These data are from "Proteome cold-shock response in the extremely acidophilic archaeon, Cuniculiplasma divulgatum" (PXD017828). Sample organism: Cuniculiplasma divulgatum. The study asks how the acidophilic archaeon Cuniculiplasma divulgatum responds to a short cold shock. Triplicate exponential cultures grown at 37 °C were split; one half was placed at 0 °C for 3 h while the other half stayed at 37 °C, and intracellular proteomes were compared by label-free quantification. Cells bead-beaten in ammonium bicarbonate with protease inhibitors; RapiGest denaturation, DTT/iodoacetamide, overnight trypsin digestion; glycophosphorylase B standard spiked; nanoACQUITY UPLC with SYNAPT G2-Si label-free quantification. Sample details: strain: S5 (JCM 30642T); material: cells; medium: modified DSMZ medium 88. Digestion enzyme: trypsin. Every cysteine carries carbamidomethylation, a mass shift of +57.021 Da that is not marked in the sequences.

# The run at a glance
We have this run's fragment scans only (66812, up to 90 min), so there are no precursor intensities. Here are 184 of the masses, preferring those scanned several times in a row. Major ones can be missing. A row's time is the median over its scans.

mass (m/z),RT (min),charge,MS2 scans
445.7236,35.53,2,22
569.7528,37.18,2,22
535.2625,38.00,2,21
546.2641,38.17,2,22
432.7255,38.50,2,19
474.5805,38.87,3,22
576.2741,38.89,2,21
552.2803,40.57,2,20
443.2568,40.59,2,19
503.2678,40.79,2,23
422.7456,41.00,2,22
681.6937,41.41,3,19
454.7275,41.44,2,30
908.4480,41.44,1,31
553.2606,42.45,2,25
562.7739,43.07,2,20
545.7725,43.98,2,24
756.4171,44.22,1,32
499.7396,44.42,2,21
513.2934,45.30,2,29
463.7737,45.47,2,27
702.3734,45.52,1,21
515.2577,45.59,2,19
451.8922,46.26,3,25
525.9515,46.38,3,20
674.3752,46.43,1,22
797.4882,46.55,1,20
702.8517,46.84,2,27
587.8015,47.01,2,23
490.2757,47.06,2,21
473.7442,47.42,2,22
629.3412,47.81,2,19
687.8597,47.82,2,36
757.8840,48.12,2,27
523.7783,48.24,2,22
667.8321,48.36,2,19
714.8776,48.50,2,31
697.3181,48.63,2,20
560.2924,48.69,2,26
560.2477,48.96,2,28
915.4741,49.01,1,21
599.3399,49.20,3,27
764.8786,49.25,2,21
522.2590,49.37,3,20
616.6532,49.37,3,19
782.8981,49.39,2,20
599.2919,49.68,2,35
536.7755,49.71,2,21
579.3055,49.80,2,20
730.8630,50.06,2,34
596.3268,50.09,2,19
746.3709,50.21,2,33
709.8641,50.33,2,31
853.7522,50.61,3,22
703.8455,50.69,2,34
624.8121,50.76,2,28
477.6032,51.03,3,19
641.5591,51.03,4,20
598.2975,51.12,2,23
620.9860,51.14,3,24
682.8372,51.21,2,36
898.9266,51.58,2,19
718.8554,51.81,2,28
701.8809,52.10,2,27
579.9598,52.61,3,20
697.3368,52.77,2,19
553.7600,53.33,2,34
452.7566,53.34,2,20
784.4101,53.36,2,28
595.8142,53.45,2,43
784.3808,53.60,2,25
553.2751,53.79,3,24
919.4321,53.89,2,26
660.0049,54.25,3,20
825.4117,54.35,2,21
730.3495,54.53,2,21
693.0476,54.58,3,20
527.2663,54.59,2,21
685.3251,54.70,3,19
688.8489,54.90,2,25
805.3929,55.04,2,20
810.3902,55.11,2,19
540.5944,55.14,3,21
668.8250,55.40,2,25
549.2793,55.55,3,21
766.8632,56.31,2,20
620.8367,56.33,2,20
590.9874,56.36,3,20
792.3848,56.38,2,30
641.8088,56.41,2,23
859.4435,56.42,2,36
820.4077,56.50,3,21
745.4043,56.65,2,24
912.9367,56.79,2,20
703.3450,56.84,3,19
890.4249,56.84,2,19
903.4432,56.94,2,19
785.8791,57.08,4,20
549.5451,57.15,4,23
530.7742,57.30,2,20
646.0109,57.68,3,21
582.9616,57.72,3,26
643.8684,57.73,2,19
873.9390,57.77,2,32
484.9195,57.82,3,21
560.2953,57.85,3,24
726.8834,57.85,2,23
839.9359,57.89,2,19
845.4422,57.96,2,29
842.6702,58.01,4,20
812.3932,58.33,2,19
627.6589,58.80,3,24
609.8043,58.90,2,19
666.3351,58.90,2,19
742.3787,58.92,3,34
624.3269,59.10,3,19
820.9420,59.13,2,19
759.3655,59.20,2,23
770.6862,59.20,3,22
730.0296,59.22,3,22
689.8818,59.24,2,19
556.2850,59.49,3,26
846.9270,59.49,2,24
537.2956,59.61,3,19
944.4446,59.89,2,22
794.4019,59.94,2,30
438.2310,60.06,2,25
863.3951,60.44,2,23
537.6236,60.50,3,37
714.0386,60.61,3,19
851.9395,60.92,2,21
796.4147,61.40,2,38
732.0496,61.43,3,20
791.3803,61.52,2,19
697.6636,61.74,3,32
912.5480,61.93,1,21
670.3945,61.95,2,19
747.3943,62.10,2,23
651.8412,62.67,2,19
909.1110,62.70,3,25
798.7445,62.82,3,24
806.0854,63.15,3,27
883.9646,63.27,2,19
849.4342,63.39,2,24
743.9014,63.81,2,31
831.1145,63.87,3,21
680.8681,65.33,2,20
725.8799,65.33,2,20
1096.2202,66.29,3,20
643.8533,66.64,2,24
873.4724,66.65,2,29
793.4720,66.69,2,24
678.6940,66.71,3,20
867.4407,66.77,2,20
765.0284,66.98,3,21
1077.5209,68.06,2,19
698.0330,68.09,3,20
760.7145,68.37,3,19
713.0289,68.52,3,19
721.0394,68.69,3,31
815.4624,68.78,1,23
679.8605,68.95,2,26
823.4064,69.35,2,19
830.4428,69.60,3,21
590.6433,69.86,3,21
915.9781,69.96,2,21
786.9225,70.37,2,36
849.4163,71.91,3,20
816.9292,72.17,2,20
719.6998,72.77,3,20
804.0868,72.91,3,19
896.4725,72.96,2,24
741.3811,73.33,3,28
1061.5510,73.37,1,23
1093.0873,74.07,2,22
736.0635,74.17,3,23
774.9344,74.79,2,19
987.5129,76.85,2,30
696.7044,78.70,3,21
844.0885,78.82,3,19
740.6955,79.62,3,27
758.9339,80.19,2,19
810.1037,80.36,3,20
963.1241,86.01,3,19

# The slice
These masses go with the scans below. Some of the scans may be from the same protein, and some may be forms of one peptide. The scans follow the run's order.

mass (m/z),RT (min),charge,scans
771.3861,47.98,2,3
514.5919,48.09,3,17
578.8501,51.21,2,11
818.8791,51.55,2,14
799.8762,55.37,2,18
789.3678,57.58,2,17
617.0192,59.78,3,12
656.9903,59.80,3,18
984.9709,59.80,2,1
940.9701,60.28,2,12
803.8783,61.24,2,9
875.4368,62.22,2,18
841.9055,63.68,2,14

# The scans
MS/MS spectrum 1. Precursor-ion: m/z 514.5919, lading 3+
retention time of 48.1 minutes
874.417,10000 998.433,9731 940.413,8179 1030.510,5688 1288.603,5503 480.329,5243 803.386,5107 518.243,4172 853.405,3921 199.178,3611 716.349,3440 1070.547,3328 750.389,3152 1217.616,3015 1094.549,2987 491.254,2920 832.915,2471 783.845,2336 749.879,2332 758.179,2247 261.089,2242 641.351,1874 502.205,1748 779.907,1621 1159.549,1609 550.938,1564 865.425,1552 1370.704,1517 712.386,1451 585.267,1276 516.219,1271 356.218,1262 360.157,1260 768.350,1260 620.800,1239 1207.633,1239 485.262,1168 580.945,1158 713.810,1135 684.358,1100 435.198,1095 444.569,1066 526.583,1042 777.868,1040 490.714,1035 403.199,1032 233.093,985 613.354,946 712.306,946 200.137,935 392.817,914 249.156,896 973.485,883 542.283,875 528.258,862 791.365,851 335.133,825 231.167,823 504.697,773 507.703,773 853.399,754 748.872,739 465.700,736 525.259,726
Labelled peaks:
* 335.133 = b3
* 853.405 = y7
* 1094.549 = y9
* 1207.633 = y10
* 1370.704 = y11
Likeliest peptide: GNYILQPDIHEDK
Assignment confidence: 0.90
From: Tricorn protease (CSP5_0309, A0A1N5SQ32)

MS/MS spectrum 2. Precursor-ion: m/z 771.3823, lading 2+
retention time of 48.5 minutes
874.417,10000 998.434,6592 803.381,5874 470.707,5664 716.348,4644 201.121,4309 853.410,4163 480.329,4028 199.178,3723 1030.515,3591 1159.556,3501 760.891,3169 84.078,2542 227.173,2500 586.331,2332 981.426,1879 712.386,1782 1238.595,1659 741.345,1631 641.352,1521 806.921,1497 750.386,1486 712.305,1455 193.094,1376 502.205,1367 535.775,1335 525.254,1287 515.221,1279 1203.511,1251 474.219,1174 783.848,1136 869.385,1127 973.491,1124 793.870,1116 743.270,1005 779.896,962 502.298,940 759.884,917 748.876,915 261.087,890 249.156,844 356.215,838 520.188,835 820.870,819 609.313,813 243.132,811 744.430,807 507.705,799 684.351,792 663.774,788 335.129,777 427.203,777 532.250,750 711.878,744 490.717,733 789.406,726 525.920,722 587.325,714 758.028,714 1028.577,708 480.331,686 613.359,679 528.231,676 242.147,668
Labelled peaks:
* 335.129 = b3
* 427.203 = y7^2
* 528.231 = y4
* 853.410 = y7
Likeliest peptide: GNYILQPDIHEDK
Assignment confidence: 0.90
From: Tricorn protease (CSP5_0309, A0A1N5SQ32)

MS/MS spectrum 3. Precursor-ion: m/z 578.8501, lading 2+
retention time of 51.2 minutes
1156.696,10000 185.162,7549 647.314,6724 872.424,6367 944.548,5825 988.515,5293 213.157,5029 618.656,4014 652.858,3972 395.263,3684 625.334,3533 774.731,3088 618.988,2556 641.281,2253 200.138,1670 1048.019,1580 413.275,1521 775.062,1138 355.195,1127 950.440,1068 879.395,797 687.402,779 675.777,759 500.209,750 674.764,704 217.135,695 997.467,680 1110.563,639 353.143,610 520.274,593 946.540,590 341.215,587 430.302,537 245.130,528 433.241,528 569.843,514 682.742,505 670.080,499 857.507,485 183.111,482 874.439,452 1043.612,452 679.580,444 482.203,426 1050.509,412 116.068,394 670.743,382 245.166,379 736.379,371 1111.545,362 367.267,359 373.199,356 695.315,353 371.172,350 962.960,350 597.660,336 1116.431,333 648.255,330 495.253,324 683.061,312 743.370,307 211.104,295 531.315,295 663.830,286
Labelled peaks:
* 185.162 = a2
* 213.157 = b2
* 531.315 = y5
* 569.843 = precursor-H2O^2
* 687.402 = y7
* 857.507 = y9
* 944.548 = y10
* 1043.612 = y11
* 1156.696 = precursor
Likeliest peptide: IVSGLGVISSPK
Assignment confidence: 0.90
From: Tricorn protease (CSP5_0309, A0A1N5SQ32)

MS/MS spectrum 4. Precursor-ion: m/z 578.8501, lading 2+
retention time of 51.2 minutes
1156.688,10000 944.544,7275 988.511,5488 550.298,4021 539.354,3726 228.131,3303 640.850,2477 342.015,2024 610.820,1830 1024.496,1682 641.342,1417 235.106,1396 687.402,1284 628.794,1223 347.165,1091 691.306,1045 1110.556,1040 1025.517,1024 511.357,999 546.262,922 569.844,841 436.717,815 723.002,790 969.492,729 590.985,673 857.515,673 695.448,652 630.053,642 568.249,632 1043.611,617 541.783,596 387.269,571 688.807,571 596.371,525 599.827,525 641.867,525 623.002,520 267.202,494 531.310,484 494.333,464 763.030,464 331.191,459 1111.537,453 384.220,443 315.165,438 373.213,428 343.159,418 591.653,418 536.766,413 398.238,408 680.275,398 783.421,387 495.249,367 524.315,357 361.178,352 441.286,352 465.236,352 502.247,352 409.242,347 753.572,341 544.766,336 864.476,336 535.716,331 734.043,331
The same precursor as scan 3 and at about the same time. Recurring here: that scan's y5, y7, y9, y10 and y11.
Labelled peaks:
* 331.191 = y3
* 531.310 = y5
* 569.844 = precursor-H2O^2
* 687.402 = y7
* 857.515 = y9
* 944.544 = y10
* 1043.611 = y11
* 1156.688 = precursor
Likeliest peptide: IVSGLGVISSPK
Assignment confidence: 0.99
From: Tricorn protease (CSP5_0309, A0A1N5SQ32)

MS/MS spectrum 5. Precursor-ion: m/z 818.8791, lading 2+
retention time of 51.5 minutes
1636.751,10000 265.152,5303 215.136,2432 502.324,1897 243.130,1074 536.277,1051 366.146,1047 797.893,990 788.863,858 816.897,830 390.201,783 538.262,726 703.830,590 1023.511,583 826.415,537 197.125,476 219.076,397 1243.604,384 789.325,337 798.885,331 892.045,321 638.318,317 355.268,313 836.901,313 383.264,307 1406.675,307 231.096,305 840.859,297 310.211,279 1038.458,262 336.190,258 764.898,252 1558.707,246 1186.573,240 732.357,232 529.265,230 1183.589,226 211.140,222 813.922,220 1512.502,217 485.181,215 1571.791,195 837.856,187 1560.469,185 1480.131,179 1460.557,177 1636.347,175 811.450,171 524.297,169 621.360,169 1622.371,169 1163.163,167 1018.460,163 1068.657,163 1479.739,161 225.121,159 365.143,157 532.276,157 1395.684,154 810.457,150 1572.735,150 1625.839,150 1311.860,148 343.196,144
Labelled peaks:
* 231.096 = b2
* 638.318 = y5
* 703.830 = y12^2
* 1023.511 = y9
* 1186.573 = y10
* 1243.604 = y11
* 1406.675 = y12
* 1636.751 = precursor
Likeliest peptide: TEYGYGNTIQFSEK
Assignment confidence: 0.90
From: Tricorn protease (CSP5_0309, A0A1N5SQ32)

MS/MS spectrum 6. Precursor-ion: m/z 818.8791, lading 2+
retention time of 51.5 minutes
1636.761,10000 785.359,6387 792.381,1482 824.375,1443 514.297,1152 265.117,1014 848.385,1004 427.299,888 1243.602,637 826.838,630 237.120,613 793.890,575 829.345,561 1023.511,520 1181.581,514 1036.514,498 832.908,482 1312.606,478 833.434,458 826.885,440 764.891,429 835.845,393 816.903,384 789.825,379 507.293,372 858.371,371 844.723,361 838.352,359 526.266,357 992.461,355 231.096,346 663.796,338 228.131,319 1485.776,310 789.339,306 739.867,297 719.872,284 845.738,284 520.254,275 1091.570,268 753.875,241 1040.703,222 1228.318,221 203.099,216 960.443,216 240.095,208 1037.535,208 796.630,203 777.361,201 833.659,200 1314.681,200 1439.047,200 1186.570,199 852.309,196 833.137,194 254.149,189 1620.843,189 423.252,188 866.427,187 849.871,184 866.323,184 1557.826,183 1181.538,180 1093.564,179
The same precursor as scan 5 and at about the same time. Recurring here: scan 5's b2, y9, y10 and y11.
Labelled peaks:
* 203.099 = a2
* 231.096 = b2
* 1023.511 = y9
* 1186.570 = y10
* 1243.602 = y11
Likeliest peptide: TEYGYGNTIQFSEK
Assignment confidence: 0.90
From: Tricorn protease (CSP5_0309, A0A1N5SQ32)

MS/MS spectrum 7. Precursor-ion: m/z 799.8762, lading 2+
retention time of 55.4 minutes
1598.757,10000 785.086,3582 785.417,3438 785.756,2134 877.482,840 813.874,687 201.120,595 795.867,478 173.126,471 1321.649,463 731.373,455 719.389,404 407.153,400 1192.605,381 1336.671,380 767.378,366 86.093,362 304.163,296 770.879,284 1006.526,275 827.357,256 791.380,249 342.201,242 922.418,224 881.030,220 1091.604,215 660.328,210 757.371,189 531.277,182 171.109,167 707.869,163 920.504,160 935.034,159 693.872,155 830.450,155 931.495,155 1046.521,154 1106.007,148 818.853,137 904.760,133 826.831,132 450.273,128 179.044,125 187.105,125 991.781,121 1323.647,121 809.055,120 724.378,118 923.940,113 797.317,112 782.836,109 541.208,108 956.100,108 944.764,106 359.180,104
Labelled peaks:
* 304.163 = y2
* 407.153 = b3
* 660.328 = y5
* 731.373 = y6
* 791.380 = precursor-NH3^2
* 830.450 = y7
* 922.418 = b8-NH3
* 931.495 = y8
* 1192.605 = y10
* 1321.649 = y11
* 1598.757 = precursor
Likeliest peptide: NYEFNTVAENIER
Assignment confidence: 0.90
From: Tricorn protease (CSP5_0309, A0A1N5SQ32)

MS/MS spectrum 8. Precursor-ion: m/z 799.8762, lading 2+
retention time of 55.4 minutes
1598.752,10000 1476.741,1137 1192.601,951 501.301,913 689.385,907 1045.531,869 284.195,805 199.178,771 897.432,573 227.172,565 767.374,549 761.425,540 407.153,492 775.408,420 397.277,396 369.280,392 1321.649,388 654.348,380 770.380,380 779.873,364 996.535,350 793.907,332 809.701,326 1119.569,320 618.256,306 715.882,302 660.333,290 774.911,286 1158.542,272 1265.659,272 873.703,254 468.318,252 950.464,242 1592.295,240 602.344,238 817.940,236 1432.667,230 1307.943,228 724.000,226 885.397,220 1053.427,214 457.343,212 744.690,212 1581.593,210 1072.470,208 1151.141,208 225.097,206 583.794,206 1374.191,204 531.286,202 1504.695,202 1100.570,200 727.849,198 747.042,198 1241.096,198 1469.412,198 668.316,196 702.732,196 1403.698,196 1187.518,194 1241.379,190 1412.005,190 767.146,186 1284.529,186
Same precursor as scan 7 and at about the same time. Recurring here: scan 7's b3, y5, y10 and y11.
Labelled peaks:
* 407.153 = b3
* 531.286 = y4
* 660.333 = y5
* 1045.531 = y9
* 1192.601 = y10
* 1321.649 = y11
* 1598.752 = precursor
Likeliest peptide: NYEFNTVAENIER
Assignment confidence: 0.90
From: Tricorn protease (CSP5_0309, A0A1N5SQ32)

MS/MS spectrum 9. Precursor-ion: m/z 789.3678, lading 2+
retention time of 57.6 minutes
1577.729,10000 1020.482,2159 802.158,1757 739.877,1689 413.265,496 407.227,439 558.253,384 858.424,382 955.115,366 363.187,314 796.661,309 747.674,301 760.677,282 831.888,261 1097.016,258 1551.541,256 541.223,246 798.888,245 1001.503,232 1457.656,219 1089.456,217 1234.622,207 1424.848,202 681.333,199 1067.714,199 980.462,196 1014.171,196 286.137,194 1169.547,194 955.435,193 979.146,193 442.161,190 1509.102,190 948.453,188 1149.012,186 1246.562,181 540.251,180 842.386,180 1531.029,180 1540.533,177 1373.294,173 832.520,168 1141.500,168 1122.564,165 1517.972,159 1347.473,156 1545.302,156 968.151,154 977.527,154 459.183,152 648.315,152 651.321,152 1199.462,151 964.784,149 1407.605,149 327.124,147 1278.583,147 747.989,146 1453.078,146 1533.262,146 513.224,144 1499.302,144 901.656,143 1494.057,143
Labelled peaks:
* 327.124 = b4-H2O
* 442.161 = b5-NH3
* 459.183 = b5
* 540.251 = b6-H2O
* 541.223 = b6-NH3
* 558.253 = b6
* 955.435 = b9
* 1020.482 = y8
* 1577.729 = precursor
Likeliest peptide: DGTANVYAYDFSVR
Assignment confidence: 0.60
From: Tricorn protease (CSP5_0309, A0A1N5SQ32), if the peptide is right

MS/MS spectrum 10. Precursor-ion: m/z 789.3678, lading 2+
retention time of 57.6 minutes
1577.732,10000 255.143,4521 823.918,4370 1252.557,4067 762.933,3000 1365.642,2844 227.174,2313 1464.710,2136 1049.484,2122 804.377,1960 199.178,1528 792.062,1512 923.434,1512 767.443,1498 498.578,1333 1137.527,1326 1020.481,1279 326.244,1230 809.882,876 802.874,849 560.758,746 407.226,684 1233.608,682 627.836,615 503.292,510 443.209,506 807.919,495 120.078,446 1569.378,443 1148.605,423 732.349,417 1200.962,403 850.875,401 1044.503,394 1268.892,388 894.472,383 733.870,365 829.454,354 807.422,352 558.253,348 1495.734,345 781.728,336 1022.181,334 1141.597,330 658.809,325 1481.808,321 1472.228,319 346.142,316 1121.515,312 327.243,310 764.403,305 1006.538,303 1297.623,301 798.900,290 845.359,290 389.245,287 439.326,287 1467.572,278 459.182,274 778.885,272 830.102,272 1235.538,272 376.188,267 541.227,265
Labelled peaks:
* 459.182 = b5
* 541.227 = b6-NH3
* 558.253 = b6
* 1020.481 = y8
* 1233.608 = y10
* 1577.732 = precursor
Likeliest peptide: DGTANVYAYDFSVR
Assignment confidence: 0.60
From: Tricorn protease (CSP5_0309, A0A1N5SQ32), if the peptide is right

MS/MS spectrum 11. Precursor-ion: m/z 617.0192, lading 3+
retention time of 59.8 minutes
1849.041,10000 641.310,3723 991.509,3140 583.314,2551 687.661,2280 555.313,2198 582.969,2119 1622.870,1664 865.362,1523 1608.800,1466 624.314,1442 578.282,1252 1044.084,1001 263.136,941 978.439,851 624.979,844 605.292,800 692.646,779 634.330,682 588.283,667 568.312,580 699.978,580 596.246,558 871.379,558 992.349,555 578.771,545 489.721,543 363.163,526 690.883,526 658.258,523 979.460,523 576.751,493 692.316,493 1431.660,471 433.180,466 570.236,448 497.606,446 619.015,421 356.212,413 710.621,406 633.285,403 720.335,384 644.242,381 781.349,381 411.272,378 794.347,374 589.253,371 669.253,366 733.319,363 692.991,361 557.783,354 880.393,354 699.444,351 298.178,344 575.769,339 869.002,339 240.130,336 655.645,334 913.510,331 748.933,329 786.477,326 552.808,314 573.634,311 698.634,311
Labelled peaks:
* 690.883 = y13^2
* 699.444 = y7
* 786.477 = y8
* 1622.870 = y15
Likeliest peptide: LLEIETNIHSPVVIGSK
Assignment confidence: 0.90
From: Tricorn protease (CSP5_0309, A0A1N5SQ32)

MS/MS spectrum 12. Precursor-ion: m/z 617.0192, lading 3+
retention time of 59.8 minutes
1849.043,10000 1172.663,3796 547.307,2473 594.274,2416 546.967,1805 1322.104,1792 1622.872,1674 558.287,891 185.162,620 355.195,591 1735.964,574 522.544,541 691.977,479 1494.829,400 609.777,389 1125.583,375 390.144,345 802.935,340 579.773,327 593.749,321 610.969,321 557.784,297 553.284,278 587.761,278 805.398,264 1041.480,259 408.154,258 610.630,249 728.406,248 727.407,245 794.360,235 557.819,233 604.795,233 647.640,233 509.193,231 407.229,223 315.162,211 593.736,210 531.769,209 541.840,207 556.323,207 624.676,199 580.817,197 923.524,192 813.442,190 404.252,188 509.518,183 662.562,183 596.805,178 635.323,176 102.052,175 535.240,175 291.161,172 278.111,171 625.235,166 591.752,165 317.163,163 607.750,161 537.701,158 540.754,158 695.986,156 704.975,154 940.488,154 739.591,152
Labelled peaks:
* 291.161 = y3
* 404.252 = y4
* 802.935 = y15-H2O^2
* 813.442 = b7
* 923.524 = y9
* 1622.872 = y15
* 1735.964 = y16
* 1849.043 = precursor
Likeliest peptide: LLEIETNIHSPVVIGSK
Assignment confidence: 0.90
From: Tricorn protease (CSP5_0309, A0A1N5SQ32)

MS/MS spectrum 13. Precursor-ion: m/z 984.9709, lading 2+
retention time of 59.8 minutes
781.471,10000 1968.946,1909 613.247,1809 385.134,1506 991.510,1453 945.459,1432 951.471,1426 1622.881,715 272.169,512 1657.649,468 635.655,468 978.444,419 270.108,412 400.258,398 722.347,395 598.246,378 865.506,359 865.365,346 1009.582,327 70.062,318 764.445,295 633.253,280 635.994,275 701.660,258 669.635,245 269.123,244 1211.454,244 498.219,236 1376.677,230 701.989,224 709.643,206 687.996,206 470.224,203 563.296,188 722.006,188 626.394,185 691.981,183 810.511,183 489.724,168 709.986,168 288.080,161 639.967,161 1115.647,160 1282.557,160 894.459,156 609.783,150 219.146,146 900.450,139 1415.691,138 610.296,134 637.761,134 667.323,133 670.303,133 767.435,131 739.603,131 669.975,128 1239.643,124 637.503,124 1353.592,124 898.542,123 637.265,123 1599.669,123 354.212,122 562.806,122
Labelled peaks:
* 489.724 = b8^2
* 865.365 = b7
* 894.459 = y7
* 978.444 = b8
* 991.510 = y8
* 1353.592 = b11
* 1968.946 = precursor
Likeliest peptide: FSKEDEELPYDLENLK
Assignment confidence: 0.90
From: Tricorn protease (CSP5_0309, A0A1N5SQ32)

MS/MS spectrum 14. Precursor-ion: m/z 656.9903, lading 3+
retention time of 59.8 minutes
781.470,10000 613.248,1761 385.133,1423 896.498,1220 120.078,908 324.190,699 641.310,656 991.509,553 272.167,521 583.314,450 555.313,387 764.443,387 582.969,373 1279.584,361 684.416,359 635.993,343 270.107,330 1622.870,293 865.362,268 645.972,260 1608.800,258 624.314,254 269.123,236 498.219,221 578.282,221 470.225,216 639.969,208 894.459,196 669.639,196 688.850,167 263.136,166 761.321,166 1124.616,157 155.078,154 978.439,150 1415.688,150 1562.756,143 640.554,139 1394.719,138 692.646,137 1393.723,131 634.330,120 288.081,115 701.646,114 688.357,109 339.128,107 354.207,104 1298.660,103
Same neutral mass as scan 13, at another charge and at about the same time. Shared peaks include scan 13's b7, b8, y7 and y8.
Labelled peaks:
* 120.078 = imm. F
* 865.362 = b7
* 894.459 = y7
* 978.439 = b8
* 991.509 = y8
Likeliest peptide: FSKEDEELPYDLENLK
Assignment confidence: 0.60
From: Tricorn protease (CSP5_0309, A0A1N5SQ32), if the peptide is right

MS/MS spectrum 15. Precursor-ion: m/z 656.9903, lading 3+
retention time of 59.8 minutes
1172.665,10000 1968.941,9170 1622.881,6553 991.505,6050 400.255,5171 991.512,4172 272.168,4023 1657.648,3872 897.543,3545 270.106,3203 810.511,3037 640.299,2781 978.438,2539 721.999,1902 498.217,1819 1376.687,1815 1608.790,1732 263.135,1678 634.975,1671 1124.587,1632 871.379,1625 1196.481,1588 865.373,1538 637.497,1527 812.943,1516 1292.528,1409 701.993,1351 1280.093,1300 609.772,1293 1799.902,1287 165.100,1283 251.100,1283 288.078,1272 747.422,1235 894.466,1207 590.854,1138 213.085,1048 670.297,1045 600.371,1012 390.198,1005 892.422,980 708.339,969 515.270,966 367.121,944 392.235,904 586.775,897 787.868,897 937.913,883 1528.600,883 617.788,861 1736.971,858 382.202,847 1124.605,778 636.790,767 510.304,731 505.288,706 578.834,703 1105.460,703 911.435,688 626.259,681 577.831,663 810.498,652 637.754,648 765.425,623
Same neutral mass as scan 13, in a different charge state and at about the same time. Recurring here: that scan's b7, b8, y7 and y8.
Labelled peaks:
* 865.373 = b7
* 894.466 = y7
* 911.435 = y15^2
* 978.438 = b8
* 991.512 = y8
* 1968.941 = precursor
Likeliest peptide: FSKEDEELPYDLENLK
Assignment confidence: 0.90
From: Tricorn protease (CSP5_0309, A0A1N5SQ32)

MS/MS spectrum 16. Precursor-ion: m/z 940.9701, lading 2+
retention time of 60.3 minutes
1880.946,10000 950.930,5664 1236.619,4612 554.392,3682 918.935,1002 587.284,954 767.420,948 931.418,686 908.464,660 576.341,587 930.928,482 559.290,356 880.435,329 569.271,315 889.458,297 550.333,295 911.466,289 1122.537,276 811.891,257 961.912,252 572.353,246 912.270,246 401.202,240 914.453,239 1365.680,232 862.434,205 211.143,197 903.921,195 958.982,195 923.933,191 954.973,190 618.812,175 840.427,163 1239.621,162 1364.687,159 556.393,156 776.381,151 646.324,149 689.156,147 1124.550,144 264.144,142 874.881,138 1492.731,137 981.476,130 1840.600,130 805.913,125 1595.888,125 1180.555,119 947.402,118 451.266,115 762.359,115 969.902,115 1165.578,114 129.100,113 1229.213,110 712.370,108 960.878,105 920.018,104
Labelled peaks:
* 451.266 = y3
* 550.333 = y4
* 646.324 = b6
* 1122.537 = y10
* 1364.687 = y12
* 1365.680 = y12 iso1
* 1492.731 = y13
* 1880.946 = precursor
Likeliest peptide: FAAVQEIDGEDGVVIYR
Assignment confidence: 0.90
From: Tricorn protease (CSP5_0309, A0A1N5SQ32)

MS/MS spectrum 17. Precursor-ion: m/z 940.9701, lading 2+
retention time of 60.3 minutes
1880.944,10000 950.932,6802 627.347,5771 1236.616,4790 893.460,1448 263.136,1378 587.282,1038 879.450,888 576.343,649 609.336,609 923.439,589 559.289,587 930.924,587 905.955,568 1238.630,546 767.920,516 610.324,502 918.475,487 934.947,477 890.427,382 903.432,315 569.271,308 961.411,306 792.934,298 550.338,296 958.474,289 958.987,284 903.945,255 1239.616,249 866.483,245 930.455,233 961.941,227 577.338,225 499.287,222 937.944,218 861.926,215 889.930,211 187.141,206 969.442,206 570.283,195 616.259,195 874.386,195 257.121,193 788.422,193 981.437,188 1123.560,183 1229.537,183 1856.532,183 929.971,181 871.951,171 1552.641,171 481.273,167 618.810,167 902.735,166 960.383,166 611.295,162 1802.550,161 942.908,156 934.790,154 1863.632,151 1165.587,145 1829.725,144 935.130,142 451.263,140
Labelled peaks:
* 451.263 = y3
* 550.338 = y4
* 1880.944 = precursor
Likeliest peptide: FAAVQEIDGEDGVVIYR
Assignment confidence: 0.60
From: Tricorn protease (CSP5_0309, A0A1N5SQ32), if the peptide is right

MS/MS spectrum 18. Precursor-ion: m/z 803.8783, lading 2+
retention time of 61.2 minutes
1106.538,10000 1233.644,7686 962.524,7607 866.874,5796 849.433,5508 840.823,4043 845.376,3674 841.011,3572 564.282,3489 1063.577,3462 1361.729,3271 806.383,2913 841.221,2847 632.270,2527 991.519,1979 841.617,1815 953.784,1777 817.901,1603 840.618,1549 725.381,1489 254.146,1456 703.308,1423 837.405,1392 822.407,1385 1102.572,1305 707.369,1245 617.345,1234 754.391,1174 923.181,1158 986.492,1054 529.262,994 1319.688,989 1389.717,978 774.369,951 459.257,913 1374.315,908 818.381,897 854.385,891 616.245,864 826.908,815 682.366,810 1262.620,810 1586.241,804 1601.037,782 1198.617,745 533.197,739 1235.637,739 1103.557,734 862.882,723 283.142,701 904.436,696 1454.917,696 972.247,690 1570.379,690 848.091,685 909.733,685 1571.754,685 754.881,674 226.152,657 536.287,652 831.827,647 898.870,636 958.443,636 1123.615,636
Labelled peaks:
* 616.245 = b5
* 991.519 = y8
* 1233.644 = y10
Likeliest peptide: EDEELPYDLENLK
Assignment confidence: 0.60
From: Tricorn protease (CSP5_0309, A0A1N5SQ32), if the peptide is right

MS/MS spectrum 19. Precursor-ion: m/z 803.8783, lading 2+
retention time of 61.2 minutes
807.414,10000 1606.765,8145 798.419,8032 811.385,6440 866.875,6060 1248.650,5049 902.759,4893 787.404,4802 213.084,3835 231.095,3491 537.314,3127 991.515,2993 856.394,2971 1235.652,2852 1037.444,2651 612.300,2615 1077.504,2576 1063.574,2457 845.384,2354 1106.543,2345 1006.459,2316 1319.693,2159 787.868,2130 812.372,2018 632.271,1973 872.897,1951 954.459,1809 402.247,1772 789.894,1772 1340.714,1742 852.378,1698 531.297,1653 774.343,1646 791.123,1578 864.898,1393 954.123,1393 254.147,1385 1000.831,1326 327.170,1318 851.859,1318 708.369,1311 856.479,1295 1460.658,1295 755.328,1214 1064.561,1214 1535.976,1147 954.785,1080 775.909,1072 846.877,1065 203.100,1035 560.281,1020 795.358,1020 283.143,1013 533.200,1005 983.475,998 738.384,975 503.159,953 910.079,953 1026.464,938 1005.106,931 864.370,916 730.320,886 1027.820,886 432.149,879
Labelled peaks:
* 503.159 = b4
* 795.358 = precursor-NH3^2
* 991.515 = y8
* 1460.658 = b12
Likeliest peptide: EDEELPYDLENLK
Assignment confidence: 0.90
From: Tricorn protease (CSP5_0309, A0A1N5SQ32)

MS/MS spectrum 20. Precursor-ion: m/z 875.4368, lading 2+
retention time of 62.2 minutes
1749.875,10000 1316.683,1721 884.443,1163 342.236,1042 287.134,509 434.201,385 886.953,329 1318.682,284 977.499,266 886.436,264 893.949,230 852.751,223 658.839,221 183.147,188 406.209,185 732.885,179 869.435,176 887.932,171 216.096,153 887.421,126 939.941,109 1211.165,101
Labelled peaks:
* 216.096 = b2
* 287.134 = b3
* 406.209 = a4
* 434.201 = b4
* 658.839 = y11^2
* 977.499 = y8
* 1316.683 = y11
Likeliest peptide: SQAFPIEPDNYVELK
Assignment confidence: 0.90
From: Tricorn protease (CSP5_0309, A0A1N5SQ32)

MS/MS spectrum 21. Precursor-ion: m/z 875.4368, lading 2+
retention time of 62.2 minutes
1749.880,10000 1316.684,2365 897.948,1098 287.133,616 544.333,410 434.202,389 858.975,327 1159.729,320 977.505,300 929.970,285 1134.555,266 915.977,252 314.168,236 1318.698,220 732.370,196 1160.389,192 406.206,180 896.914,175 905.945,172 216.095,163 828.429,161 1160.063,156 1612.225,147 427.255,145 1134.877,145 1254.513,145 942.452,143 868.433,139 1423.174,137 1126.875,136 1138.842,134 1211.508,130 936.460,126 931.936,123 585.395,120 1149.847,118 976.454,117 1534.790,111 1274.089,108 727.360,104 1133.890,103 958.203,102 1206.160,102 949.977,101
Same precursor as scan 20 and at about the same time. Recurring here: scan 20's b2, b3, b4, y8 and y11.
Labelled peaks:
* 216.095 = b2
* 287.133 = b3
* 406.206 = a4
* 434.202 = b4
* 732.370 = y12^2
* 977.505 = y8
* 1316.684 = y11
* 1534.790 = y13
Likeliest peptide: SQAFPIEPDNYVELK
Assignment confidence: 0.90
From: Tricorn protease (CSP5_0309, A0A1N5SQ32)

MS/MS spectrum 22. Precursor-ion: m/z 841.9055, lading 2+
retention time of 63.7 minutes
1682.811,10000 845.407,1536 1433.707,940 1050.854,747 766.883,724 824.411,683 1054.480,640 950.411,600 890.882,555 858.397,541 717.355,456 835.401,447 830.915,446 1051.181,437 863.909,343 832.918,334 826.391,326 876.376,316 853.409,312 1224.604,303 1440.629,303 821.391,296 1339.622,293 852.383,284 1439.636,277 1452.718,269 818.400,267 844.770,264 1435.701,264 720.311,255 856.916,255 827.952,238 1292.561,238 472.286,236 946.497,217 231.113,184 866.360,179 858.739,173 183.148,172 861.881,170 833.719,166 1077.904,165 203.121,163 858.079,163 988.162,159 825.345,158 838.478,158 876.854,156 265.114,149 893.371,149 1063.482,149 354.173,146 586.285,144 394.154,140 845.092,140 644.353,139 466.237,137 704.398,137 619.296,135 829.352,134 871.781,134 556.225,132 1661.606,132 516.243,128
Labelled peaks:
* 203.121 = a2
* 231.113 = b2
* 516.243 = b5
* 619.296 = y5
* 835.401 = y7-H2O
* 853.409 = y7
* 1054.480 = y9
* 1224.604 = y11
* 1339.622 = y12
* 1452.718 = y13
* 1682.811 = precursor
Likeliest peptide: MVIDGINSFSLSEDR
Assignment confidence: 0.90
From: Tricorn protease (CSP5_0309, A0A1N5SQ32)

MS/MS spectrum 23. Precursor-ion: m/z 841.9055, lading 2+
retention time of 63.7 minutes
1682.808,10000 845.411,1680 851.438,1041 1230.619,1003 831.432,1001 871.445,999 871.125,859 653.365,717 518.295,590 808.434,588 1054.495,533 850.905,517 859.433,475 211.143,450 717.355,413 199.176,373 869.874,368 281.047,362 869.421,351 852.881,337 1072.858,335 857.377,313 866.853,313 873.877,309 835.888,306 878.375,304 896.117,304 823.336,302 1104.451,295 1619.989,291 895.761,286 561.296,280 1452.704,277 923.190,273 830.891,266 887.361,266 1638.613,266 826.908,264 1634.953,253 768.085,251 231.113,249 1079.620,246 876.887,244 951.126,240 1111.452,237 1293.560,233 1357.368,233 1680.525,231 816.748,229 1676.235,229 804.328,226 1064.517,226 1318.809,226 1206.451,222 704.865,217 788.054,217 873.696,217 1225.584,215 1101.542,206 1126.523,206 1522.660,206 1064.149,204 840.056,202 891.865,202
The same precursor as scan 22 and at about the same time. Recurring here: that scan's b2, y9 and y13.
Labelled peaks:
* 231.113 = b2
* 1054.495 = y9
* 1064.517 = b10
* 1452.704 = y13
* 1682.808 = precursor
Likeliest peptide: MVIDGINSFSLSEDR
Assignment confidence: 0.60
From: Tricorn protease (CSP5_0309, A0A1N5SQ32), if the peptide is right

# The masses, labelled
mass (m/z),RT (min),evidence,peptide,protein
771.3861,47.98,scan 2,GNYILQPDIHEDK,Tricorn protease (A0A1N5SQ32)
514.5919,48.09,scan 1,GNYILQPDIHEDK,Tricorn protease (A0A1N5SQ32)
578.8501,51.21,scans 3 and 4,IVSGLGVISSPK,Tricorn protease (A0A1N5SQ32)
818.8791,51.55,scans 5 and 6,TEYGYGNTIQFSEK,Tricorn protease (A0A1N5SQ32)
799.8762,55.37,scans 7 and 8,NYEFNTVAENIER,Tricorn protease (A0A1N5SQ32)
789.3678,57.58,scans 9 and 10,DGTANVYAYDFSVR (uncertain),"Tricorn protease (A0A1N5SQ32), if the peptide is right"
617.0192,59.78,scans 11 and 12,LLEIETNIHSPVVIGSK,Tricorn protease (A0A1N5SQ32)
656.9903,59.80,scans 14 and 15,FSKEDEELPYDLENLK,Tricorn protease (A0A1N5SQ32)
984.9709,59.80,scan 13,FSKEDEELPYDLENLK,Tricorn protease (A0A1N5SQ32)
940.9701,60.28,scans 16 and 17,FAAVQEIDGEDGVVIYR,Tricorn protease (A0A1N5SQ32)
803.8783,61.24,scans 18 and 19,EDEELPYDLENLK,Tricorn protease (A0A1N5SQ32)
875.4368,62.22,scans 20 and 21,SQAFPIEPDNYVELK,Tricorn protease (A0A1N5SQ32)
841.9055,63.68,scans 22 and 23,MVIDGINSFSLSEDR,Tricorn protease (A0A1N5SQ32)

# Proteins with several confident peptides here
- Scans 1, 2, 3, 4, 5, 6, 7, 8, 11, 12, 13, 15, 16, 19, 20, 21 and 22: 10 peptides of Tricorn protease (CSP5_0309, A0A1N5SQ32). These scans cover residues 2-14, 36-47, 131-144, 182-198, 275-287, 336-352, 514-529, 532-546 and 590-604 of its 1020 residues. Scans 9, 10, 14, 17, 18 and 23 may belong here too.